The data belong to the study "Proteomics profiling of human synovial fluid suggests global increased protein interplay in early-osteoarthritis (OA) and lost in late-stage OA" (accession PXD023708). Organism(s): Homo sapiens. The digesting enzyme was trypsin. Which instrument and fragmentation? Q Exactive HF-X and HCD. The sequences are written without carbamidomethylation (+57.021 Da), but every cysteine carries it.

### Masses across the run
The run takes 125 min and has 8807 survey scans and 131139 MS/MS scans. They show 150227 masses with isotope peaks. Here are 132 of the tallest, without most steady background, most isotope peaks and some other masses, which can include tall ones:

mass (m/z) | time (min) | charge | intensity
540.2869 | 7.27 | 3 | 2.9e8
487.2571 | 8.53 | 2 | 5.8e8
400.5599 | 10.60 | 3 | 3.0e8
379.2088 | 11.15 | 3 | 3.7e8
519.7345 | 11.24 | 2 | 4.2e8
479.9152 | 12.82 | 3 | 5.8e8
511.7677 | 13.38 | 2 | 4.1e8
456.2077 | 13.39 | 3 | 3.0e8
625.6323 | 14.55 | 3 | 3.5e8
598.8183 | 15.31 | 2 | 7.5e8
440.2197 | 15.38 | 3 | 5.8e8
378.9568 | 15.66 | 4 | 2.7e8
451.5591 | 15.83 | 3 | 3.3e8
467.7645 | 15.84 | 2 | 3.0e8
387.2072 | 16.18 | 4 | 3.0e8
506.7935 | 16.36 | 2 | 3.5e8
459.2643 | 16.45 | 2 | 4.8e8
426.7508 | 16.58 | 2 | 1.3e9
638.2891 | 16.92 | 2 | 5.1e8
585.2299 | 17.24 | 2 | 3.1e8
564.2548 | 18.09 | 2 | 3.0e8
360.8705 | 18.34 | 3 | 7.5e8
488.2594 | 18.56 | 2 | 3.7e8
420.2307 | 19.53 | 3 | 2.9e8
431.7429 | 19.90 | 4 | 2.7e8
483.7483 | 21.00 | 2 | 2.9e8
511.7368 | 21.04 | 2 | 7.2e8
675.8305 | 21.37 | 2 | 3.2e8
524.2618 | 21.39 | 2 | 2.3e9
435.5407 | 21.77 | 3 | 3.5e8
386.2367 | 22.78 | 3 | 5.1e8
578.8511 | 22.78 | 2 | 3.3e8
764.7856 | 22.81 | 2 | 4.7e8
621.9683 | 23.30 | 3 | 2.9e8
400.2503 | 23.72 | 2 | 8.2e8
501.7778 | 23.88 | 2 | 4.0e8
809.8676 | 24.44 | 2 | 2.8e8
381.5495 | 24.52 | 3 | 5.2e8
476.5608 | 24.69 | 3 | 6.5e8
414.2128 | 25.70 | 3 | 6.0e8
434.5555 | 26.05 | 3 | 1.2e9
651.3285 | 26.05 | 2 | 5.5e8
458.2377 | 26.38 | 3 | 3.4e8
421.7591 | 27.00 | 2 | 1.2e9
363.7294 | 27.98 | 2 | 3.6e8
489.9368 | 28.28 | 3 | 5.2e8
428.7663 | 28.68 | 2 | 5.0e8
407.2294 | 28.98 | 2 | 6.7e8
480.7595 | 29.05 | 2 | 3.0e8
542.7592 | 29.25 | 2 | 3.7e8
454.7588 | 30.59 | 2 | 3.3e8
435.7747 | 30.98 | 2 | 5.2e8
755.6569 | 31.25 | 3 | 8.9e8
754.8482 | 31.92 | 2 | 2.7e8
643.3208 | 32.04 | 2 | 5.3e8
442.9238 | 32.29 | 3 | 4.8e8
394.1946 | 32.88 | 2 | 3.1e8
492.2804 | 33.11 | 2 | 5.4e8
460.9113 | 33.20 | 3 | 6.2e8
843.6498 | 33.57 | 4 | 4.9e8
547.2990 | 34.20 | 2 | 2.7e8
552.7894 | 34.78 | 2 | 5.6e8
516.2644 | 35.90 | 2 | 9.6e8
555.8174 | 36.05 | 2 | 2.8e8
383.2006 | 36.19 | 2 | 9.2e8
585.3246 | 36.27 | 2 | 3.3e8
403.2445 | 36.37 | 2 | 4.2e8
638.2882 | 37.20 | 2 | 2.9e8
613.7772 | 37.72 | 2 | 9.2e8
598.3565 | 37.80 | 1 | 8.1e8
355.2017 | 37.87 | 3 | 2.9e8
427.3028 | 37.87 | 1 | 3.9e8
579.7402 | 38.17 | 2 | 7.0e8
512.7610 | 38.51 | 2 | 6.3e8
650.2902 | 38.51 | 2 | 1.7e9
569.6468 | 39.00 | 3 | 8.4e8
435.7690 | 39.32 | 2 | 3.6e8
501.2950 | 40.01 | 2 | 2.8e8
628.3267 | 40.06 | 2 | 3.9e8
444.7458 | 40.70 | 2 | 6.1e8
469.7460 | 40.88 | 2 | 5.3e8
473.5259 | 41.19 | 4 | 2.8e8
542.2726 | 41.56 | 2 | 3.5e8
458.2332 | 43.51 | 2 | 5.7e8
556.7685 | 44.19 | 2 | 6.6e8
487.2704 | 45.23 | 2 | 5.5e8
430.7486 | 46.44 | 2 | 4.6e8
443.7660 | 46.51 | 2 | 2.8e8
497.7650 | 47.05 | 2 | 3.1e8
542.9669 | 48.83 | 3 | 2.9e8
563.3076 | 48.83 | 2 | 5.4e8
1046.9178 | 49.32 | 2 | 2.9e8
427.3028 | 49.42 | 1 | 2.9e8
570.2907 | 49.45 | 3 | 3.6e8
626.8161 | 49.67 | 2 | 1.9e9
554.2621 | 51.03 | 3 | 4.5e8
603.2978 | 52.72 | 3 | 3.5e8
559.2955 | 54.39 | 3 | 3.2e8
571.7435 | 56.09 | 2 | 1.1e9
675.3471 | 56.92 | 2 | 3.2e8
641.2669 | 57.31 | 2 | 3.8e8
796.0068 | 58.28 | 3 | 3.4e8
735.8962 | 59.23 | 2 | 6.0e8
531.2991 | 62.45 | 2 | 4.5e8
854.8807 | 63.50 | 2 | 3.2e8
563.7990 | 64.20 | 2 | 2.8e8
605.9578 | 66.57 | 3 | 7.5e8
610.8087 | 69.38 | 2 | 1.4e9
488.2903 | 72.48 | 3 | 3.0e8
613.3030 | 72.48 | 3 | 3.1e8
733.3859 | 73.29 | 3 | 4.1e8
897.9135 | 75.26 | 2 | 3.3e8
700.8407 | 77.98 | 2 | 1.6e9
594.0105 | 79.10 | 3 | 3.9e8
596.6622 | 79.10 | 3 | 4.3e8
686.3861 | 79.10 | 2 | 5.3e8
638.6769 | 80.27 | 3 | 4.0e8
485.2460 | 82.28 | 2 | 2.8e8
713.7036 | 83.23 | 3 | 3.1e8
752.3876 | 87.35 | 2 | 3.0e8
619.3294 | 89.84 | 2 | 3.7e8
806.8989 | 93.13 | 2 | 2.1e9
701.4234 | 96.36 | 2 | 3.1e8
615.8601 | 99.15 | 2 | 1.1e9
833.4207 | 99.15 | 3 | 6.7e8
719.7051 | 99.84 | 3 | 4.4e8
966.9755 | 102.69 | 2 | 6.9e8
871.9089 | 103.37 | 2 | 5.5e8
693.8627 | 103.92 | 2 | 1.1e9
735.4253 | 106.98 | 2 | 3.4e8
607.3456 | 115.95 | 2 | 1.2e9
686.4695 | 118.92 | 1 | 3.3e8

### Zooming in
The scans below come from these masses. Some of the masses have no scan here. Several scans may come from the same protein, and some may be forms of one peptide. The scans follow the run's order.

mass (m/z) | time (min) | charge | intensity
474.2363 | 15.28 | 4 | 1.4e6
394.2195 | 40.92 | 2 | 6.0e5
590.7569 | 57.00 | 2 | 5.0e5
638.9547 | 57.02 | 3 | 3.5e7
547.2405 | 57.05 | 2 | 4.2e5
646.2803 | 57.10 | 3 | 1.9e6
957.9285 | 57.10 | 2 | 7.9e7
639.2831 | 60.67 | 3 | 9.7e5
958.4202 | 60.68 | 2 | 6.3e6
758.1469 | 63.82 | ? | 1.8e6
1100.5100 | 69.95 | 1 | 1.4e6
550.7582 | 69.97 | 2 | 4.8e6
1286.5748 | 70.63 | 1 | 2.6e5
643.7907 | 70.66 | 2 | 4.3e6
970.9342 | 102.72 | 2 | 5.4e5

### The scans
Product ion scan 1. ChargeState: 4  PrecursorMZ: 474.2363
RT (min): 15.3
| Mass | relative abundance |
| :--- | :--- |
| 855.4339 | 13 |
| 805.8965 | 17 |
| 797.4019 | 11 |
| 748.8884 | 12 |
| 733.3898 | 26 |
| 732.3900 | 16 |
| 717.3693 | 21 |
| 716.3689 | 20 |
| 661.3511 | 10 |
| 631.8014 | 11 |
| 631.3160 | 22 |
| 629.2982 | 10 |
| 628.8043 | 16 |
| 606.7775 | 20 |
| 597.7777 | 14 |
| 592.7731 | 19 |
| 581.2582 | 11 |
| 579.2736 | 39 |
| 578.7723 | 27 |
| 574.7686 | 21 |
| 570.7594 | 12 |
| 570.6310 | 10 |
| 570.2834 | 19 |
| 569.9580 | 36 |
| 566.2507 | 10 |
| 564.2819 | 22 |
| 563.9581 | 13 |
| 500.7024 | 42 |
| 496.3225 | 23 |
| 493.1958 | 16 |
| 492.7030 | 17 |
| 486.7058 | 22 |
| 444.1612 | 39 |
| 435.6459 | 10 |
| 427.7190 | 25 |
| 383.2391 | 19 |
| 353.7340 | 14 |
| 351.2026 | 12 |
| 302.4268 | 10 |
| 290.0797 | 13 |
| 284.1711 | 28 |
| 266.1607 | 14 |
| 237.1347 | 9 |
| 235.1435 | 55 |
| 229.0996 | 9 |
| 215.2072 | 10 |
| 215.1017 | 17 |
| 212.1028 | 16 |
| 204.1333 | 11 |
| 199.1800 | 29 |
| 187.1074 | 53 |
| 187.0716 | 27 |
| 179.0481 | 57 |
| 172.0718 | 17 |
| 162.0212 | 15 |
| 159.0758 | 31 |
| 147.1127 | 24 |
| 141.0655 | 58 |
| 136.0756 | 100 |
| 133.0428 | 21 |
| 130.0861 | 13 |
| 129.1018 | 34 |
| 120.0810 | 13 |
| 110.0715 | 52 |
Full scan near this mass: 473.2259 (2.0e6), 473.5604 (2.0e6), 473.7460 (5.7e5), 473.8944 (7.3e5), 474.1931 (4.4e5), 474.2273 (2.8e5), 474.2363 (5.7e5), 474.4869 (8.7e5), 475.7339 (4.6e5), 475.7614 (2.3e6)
Proposed peptide: ADPNTCRGDSGGPLIVHK (confidence 90%)
Fragment annotation: 147.1127 = y1, 284.1711 = y2, 383.2391 = y3, 496.3225 = y4, 353.7340 = y6++, 748.8884 = y14++, 569.9580 = y16+++, 427.7190 = y16++++, 187.0716 = b2, 129.1018 = y1-H2O, 130.0861 = y1-NH3, 266.1607 = y2-H2O, 797.4019 = y15-NH3++, 159.0758 = a2, 212.1028 = internal GGP, 110.0715 = H immonium, 133.0428 = C(cam) immonium

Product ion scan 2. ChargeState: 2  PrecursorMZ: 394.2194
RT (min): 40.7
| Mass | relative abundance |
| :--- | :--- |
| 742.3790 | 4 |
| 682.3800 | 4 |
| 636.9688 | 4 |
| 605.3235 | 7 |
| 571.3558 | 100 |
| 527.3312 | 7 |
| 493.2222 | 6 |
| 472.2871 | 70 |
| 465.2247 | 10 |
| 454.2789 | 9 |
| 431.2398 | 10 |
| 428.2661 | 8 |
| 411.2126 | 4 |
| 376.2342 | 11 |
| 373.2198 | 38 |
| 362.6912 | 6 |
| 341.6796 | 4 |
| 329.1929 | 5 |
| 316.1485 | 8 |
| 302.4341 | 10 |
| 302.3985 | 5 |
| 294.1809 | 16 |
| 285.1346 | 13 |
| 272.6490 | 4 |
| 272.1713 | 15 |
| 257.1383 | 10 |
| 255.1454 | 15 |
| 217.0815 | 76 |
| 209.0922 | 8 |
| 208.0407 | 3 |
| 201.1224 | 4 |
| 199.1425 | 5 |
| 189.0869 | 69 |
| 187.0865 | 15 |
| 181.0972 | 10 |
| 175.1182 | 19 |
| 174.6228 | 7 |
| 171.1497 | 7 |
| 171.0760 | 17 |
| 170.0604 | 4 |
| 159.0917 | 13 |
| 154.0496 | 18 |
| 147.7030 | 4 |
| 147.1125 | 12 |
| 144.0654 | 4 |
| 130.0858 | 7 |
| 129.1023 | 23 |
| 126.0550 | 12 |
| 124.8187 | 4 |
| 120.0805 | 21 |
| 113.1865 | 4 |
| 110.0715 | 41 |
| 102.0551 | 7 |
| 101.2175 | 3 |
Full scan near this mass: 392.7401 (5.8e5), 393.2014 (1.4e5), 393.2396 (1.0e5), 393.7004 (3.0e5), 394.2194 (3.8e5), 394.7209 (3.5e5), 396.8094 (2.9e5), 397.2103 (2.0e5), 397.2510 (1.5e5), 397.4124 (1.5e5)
Proposed peptide: SEVVTPR (confidence 98%)
Fragment annotation: 175.1182 = y1, 272.1713 = y2, 373.2198 = y3, 472.2871 = y4, 571.3558 = y5, 217.0815 = b2, 316.1485 = b3, 255.1454 = y2-NH3, 454.2789 = y4-H2O, 189.0869 = a2, 171.1497 = internal VV-CO, 199.1425 = internal VV, 201.1224 = internal VT, 102.0551 = E immonium

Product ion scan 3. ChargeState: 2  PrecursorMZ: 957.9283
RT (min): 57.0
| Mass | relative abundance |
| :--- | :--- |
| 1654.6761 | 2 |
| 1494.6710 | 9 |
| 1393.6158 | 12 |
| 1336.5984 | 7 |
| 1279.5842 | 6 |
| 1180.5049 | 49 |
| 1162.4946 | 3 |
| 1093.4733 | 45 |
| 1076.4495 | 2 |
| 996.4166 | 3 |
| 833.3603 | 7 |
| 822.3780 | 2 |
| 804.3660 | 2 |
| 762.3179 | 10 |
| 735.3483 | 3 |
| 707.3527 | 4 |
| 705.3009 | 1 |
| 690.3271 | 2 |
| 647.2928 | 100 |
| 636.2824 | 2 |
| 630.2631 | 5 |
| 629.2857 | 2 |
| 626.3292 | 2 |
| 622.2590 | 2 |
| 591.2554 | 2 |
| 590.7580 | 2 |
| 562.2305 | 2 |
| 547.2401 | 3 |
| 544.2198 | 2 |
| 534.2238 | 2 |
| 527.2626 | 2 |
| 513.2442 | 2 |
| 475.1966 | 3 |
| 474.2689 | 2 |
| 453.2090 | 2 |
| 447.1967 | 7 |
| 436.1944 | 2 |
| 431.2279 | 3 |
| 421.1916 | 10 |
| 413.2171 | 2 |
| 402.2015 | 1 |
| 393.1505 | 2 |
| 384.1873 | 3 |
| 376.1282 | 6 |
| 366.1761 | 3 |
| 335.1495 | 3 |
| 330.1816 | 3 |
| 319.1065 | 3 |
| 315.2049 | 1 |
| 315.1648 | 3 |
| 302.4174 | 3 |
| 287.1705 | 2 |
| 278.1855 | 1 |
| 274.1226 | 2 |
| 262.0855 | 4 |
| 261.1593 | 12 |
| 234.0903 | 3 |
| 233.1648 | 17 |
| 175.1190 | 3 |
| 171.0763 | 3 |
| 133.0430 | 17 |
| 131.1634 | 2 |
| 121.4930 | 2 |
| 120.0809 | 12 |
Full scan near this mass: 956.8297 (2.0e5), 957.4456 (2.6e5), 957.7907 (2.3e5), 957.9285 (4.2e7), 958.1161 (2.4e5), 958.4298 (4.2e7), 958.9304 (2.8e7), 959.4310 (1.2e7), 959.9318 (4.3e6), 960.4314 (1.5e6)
Proposed peptide: FLCTGGVSPYADPNTCR (confidence 99%)
Fragment annotation: 175.1190 = y1, 335.1495 = y2, 436.1944 = y3, 647.2928 = y5, 762.3179 = y6, 833.3603 = y7, 996.4166 = y8, 1093.4733 = y9, 547.2401 = y9++, 1180.5049 = y10, 590.7580 = y10++, 1279.5842 = y11, 1336.5984 = y12, 1393.6158 = y13, 1494.6710 = y14, 1654.6761 = y15, 261.1593 = b2, 421.1916 = b3, 636.2824 = b6, 735.3483 = b7, 822.3780 = b8, 629.2857 = y5-H2O, 630.2631 = y5-NH3, 1076.4495 = y9-NH3, 1162.4946 = y10-H2O, 804.3660 = b8-H2O, 233.1648 = a2, 707.3527 = a7, 234.0903 = internal CT-CO, 262.0855 = internal CT, 274.1226 = internal LC, 315.1648 = internal TGGV, 319.1065 = internal CTG, 376.1282 = internal NTC, 120.0809 = F immonium, 133.0430 = C(cam) immonium, 591.2554 = y10++ isotope

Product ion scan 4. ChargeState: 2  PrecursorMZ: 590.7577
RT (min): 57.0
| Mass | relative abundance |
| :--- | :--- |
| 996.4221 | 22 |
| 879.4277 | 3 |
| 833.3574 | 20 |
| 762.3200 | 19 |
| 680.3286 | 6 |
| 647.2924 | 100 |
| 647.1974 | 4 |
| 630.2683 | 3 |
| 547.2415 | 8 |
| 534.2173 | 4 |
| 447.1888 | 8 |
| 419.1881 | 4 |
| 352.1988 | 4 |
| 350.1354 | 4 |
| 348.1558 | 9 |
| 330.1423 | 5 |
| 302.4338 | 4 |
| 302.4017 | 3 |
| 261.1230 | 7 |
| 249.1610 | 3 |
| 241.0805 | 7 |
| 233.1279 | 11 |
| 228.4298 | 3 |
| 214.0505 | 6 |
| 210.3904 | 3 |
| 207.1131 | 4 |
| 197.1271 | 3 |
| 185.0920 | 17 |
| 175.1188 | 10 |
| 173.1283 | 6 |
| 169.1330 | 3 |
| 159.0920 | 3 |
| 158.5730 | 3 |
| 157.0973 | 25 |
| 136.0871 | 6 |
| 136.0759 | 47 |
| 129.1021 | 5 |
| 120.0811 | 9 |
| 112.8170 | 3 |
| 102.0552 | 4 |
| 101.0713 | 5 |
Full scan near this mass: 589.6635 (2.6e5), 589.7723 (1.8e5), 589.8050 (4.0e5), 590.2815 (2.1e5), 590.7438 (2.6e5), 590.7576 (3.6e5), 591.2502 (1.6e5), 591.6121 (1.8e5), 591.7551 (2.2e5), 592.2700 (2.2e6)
Against scan 3, the neutral mass is about 734.34 Da lighter. Shared peaks include that scan's y1, y5, y6, y7, y8 and y9++.
Proposed peptide: SPYADPNTCR (confidence 99%)
Fragment annotation: 175.1188 = y1, 647.2924 = y5, 762.3200 = y6, 833.3574 = y7, 996.4221 = y8, 547.2415 = y9++, 185.0920 = b2, 348.1558 = b3, 419.1881 = b4, 534.2173 = b5, 630.2683 = y5-NH3, 330.1423 = b3-H2O, 157.0973 = a2, 233.1279 = internal PY-CO, 261.1230 = internal PY, 350.1354 = internal YAD, 447.1888 = internal PYAD, 136.0759 = Y immonium

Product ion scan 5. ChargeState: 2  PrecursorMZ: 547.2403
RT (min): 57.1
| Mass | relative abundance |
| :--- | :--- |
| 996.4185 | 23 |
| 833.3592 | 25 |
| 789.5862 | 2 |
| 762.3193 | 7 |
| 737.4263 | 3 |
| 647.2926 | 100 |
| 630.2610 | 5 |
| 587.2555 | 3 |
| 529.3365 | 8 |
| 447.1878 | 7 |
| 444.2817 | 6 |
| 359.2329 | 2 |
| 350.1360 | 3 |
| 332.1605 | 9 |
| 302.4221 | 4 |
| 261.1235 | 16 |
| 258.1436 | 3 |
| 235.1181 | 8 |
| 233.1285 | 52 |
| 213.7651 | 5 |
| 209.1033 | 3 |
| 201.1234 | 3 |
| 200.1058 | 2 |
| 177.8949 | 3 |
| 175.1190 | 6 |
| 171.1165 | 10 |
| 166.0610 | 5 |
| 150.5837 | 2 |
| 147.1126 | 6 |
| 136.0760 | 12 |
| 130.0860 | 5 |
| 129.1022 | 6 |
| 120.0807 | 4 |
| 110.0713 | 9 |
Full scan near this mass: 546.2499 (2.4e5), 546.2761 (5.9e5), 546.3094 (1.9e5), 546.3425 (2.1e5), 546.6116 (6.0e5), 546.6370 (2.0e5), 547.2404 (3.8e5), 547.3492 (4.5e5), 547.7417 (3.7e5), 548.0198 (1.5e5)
Against scan 4, this peptide measures about 87.03 Da lighter. The peaks in common include scan 4's y1, y5, y6, y7 and y8. Shifted by that mass: scan 4's b3 to 261.1235 (b2 here), b4 to 332.1605 (b3 here), b5 to 447.1878 (b4 here).
Proposed peptide: PYADPNTCR (confidence 99%)
Fragment annotation: 175.1190 = y1, 647.2926 = y5, 762.3193 = y6, 833.3592 = y7, 996.4185 = y8, 261.1235 = b2, 332.1605 = b3, 447.1878 = b4, 630.2610 = y5-NH3, 233.1285 = a2, 350.1360 = internal YAD, 136.0760 = Y immonium

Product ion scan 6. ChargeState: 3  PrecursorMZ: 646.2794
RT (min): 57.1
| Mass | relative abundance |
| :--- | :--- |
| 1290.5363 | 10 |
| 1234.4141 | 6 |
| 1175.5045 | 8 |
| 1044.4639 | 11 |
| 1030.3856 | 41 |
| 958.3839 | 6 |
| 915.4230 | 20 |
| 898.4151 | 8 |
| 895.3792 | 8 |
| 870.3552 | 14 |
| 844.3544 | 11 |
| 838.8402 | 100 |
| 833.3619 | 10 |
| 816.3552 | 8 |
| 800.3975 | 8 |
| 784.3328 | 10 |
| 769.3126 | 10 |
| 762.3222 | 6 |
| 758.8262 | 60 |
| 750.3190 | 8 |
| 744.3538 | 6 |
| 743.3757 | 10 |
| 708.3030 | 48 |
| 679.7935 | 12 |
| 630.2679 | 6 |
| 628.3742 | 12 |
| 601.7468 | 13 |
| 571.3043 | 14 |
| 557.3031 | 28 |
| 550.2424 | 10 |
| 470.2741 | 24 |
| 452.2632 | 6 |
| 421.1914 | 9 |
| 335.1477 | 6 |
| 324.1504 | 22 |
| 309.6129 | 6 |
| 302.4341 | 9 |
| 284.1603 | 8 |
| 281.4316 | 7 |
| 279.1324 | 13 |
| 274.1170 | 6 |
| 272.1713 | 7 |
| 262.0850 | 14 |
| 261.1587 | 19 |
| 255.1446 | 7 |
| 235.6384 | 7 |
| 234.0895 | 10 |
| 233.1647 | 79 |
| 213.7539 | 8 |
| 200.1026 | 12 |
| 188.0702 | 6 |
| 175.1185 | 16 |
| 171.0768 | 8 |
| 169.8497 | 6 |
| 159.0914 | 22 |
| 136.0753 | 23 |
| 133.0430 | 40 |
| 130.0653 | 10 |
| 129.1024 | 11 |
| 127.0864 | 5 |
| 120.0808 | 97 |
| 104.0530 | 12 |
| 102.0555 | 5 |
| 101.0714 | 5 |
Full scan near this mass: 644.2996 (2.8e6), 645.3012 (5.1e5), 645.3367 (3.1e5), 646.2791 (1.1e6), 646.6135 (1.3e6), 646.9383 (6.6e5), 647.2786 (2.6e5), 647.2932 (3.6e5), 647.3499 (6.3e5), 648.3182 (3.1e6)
Proposed peptide: no confident match

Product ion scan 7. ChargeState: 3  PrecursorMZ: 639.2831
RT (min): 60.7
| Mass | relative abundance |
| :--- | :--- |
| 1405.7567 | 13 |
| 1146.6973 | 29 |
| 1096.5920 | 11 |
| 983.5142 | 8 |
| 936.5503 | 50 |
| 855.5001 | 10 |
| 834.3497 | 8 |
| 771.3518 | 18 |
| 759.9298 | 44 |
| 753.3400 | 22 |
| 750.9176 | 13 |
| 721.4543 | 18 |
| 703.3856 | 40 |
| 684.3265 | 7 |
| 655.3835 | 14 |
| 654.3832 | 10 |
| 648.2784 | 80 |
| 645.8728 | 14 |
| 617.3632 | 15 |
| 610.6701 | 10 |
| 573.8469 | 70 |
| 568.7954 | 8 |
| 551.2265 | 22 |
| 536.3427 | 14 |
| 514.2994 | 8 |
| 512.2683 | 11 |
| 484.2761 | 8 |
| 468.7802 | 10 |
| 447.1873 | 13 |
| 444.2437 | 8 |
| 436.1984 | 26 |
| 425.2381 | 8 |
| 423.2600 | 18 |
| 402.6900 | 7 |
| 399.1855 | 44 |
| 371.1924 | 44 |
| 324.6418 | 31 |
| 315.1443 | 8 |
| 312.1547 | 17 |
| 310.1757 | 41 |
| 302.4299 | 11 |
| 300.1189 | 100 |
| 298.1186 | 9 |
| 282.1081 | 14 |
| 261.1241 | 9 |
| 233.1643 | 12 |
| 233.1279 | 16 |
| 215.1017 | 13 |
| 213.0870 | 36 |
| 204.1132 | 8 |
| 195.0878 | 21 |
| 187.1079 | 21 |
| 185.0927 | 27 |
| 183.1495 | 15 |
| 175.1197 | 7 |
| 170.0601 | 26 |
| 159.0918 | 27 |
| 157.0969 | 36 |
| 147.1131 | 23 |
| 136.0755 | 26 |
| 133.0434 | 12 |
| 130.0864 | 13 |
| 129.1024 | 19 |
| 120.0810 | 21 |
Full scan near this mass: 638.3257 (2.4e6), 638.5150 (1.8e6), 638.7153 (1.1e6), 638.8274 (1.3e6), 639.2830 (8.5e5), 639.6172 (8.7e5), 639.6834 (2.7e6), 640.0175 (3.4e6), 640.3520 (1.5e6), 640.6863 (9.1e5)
Compared with scan 3, this peptide measures about 0.99 Da heavier. Shared peaks include that scan's y1 and y3. Shifted by that mass: that scan's y5 to 648.2784, y7 to 834.3497.
Proposed peptide: FLCTGGVSPYADPN(deam)TCR (confidence 70%)
Fragment annotation: 175.1197 = y1, 436.1984 = y3, 551.2265 = y4, 648.2784 = y5, 324.6418 = y5++, 834.3497 = y7, 233.1643 = a2, 120.0810 = F immonium, 133.0434 = C(cam) immonium, 136.0755 = Y immonium

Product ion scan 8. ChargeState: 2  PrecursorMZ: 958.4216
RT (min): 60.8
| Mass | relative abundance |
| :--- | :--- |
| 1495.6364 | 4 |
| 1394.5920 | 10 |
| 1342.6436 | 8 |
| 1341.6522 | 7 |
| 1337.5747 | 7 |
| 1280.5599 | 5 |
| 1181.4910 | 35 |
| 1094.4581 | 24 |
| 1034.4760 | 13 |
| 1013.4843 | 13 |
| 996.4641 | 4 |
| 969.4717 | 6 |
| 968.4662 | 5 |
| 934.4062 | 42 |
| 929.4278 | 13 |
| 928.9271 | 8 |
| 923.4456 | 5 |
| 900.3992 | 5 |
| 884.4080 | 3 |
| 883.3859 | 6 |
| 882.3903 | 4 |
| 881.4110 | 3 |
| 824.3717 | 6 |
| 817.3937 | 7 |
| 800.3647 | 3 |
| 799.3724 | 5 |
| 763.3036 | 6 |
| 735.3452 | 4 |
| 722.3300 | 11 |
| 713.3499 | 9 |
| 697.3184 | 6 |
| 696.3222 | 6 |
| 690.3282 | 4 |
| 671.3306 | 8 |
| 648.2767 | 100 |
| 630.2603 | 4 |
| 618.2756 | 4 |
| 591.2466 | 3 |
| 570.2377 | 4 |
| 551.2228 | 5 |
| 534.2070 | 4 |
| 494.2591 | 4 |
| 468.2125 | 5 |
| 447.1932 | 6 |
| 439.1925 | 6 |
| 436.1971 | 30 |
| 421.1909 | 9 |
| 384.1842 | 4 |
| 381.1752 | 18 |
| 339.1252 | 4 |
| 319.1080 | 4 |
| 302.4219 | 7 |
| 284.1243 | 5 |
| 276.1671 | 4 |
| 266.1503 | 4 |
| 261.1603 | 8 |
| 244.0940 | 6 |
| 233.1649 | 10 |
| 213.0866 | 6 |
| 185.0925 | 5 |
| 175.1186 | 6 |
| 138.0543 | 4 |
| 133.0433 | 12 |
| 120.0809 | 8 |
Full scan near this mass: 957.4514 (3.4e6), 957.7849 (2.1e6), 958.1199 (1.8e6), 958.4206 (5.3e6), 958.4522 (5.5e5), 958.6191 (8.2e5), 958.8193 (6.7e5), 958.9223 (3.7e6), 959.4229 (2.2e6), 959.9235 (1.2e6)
Relative to scan 3, this peptide measures about 0.99 Da heavier. Shared peaks include scan 3's b2, b3, b7, y1 and y3. Shifted by that mass, divided by the ion's charge: scan 3's y5 to 648.2767, y6 to 763.3036, y9 to 1094.4581, y10 to 1181.4910, y10++ to 591.2466.
Proposed peptide: FLCTGGVSPYADPN(deam)TCR (confidence 99%)
Fragment annotation: 175.1186 = y1, 436.1971 = y3, 551.2228 = y4, 648.2767 = y5, 763.3036 = y6, 1094.4581 = y9, 1181.4910 = y10, 591.2466 = y10++, 1280.5599 = y11, 1337.5747 = y12, 1394.5920 = y13, 1495.6364 = y14, 261.1603 = b2, 421.1909 = b3, 735.3452 = b7, 630.2603 = y5-H2O, 618.2756 = b6-H2O, 233.1649 = a2, 185.0925 = internal SP, 213.0866 = internal DP, 284.1243 = internal ADP, 319.1080 = internal CTG, 120.0809 = F immonium, 133.0433 = C(cam) immonium

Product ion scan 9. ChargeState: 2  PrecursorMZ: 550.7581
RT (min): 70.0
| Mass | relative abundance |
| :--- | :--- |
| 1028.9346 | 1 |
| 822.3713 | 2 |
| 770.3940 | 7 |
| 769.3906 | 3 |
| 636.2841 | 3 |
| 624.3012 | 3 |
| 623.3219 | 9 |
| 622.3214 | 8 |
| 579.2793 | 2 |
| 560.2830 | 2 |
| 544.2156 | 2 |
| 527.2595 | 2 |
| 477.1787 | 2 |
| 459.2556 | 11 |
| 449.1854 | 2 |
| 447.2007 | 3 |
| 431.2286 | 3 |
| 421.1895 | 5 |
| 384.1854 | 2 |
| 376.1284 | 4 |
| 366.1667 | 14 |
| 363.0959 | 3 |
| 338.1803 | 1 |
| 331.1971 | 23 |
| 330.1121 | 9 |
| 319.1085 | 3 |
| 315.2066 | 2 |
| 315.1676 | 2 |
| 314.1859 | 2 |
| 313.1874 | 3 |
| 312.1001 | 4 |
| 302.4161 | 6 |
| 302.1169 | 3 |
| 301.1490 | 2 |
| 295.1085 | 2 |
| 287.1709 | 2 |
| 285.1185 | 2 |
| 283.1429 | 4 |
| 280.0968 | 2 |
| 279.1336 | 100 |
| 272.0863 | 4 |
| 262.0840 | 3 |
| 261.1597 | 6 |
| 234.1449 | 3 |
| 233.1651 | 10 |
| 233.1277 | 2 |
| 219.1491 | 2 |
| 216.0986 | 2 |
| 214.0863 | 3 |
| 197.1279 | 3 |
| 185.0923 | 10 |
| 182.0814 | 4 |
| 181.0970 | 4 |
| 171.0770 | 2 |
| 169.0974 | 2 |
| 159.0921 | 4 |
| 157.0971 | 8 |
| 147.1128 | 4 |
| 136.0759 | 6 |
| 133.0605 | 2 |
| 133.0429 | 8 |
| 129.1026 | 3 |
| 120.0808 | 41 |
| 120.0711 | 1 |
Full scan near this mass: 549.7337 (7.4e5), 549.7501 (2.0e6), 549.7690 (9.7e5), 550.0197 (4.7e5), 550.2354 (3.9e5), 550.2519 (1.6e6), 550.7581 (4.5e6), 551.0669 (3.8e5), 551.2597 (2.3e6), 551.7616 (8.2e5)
Compared with scan 3, the neutral mass is about 814.34 Da lighter. Recurring here: that scan's b2, b3, b6 and b8. Moved by the same mass: that scan's y8 to 182.0814 (y1 here), y9 to 279.1336 (y2 here), y10 to 366.1667 (y3 here), y13 to 579.2793 (y6 here).
Proposed peptide: FLCTGGVSPY (confidence 99%)
Fragment annotation: 182.0814 = y1, 279.1336 = y2, 366.1667 = y3, 579.2793 = y6, 261.1597 = b2, 421.1895 = b3, 636.2841 = b6, 822.3713 = b8, 233.1651 = a2, 129.1026 = internal GV-CO, 157.0971 = internal GV, 185.0923 = internal SP, 216.0986 = internal TGG, 262.0840 = internal CT, 301.1490 = internal GGVS, 315.1676 = internal TGGV, 319.1085 = internal CTG, 376.1284 = internal CTGG, 120.0808 = F immonium, 133.0429 = C(cam) immonium, 136.0759 = Y immonium

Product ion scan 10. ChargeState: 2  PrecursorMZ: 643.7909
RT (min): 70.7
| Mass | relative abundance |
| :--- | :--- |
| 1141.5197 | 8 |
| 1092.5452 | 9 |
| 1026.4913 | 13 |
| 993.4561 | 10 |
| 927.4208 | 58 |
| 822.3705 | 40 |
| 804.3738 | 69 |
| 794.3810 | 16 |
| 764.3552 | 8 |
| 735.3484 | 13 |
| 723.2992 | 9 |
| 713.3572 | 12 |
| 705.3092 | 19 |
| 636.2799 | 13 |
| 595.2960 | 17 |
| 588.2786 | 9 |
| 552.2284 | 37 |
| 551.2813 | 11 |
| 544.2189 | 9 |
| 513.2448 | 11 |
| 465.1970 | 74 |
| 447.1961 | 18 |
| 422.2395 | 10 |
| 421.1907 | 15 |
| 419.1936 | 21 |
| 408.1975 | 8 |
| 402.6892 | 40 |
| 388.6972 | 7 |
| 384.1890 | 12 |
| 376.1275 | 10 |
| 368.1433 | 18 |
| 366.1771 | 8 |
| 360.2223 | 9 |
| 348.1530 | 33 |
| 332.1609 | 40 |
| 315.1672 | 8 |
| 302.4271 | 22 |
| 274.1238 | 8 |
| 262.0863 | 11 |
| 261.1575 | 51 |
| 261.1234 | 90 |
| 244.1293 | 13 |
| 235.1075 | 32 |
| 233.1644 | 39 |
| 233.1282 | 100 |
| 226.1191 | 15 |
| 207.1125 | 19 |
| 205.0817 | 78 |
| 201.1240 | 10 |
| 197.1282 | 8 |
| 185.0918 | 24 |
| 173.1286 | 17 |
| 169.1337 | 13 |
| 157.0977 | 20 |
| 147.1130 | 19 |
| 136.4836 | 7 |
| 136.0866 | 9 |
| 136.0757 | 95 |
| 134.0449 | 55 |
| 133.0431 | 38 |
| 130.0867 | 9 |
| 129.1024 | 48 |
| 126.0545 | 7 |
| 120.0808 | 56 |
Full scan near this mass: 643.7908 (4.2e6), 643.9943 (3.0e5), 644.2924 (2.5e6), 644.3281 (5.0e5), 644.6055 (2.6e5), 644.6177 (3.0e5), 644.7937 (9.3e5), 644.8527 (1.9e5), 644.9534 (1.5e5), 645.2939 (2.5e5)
Compared with scan 9, the neutral mass is about 186.07 Da heavier. The peaks in common include that scan's b2, b3, b6 and b8. Shifted by that mass: scan 9's y1 to 368.1433 (y3 here), y2 to 465.1970 (y4 here), y3 to 552.2284 (y5 here).
Proposed peptide: FLCTGGVSPYAD (confidence 99%)
Fragment annotation: 134.0449 = y1, 205.0817 = y2, 368.1433 = y3, 465.1970 = y4, 552.2284 = y5, 261.1575 = b2, 421.1907 = b3, 636.2799 = b6, 735.3484 = b7, 822.3705 = b8, 804.3738 = b8-H2O, 233.1644 = a2, 794.3810 = a8, 129.1024 = internal GV-CO, 157.0977 = internal GV, 185.0918 = internal SP, 207.1125 = internal YA-CO, 226.1191 = internal GVS-H2O, 233.1282 = internal PY-CO, 235.1075 = internal YA, 244.1293 = internal GVS, 261.1234 = internal PY, 262.0863 = internal CT, 274.1238 = internal LC, 315.1672 = internal TGGV, 332.1609 = internal PYA, 348.1530 = internal SPY, 376.1275 = internal CTGG, 419.1936 = internal SPYA, 120.0808 = F immonium, 133.0431 = C(cam) immonium, 136.0757 = Y immonium

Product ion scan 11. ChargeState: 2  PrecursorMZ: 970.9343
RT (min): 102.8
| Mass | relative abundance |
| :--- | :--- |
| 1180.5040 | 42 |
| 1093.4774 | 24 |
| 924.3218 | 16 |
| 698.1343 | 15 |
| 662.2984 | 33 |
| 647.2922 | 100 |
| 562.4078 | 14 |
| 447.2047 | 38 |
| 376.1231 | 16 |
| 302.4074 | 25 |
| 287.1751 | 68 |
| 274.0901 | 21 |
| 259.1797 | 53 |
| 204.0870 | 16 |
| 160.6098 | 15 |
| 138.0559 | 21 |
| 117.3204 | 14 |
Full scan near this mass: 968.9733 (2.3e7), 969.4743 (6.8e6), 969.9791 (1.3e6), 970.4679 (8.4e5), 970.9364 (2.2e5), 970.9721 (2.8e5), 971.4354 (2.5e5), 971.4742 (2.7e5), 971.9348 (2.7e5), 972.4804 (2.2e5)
Proposed peptide: (+26)-FLCTGGVSPYADPNTCR (confidence 40%)
Fragment annotation: 647.2922 = y5, 1093.4774 = y9, 1180.5040 = y10, 287.1751 = b2, 447.2047 = b3, 662.2984 = b6, 259.1797 = a2

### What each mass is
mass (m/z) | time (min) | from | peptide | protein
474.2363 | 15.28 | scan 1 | ADPNTCRGDSGGPLIVHK | CFB
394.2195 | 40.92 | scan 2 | SEVVTPR | CFB
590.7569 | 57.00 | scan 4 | SPYADPNTCR | CFB
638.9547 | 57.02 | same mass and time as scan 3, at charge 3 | FLCTGGVSPYADPNTCR | CFB
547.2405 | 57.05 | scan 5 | PYADPNTCR | CFB
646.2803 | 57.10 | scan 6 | unknown | -
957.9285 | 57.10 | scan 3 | FLCTGGVSPYADPNTCR | CFB
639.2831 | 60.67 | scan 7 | FLCTGGVSPYADPN(deam)TCR (uncertain) | CFB, if the peptide is right
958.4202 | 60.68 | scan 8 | FLCTGGVSPYADPN(deam)TCR | CFB
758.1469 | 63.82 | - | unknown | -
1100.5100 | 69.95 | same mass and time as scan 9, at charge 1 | FLCTGGVSPY | CFB
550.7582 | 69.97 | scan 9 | FLCTGGVSPY | CFB
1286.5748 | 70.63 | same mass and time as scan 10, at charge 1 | FLCTGGVSPYAD | CFB
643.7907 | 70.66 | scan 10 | FLCTGGVSPYAD | CFB
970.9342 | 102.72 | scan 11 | (+26)-FLCTGGVSPYADPNTCR (only a guess) | CFB, if the peptide is right

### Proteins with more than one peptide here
- Scans 1, 2, 3, 4, 5, 8, 9 and 10: 7 peptides of Complement factor B (CFB, P00751). These scans cover residues 673-707 of its 764 residues. Scans 7 and 11 may belong here too.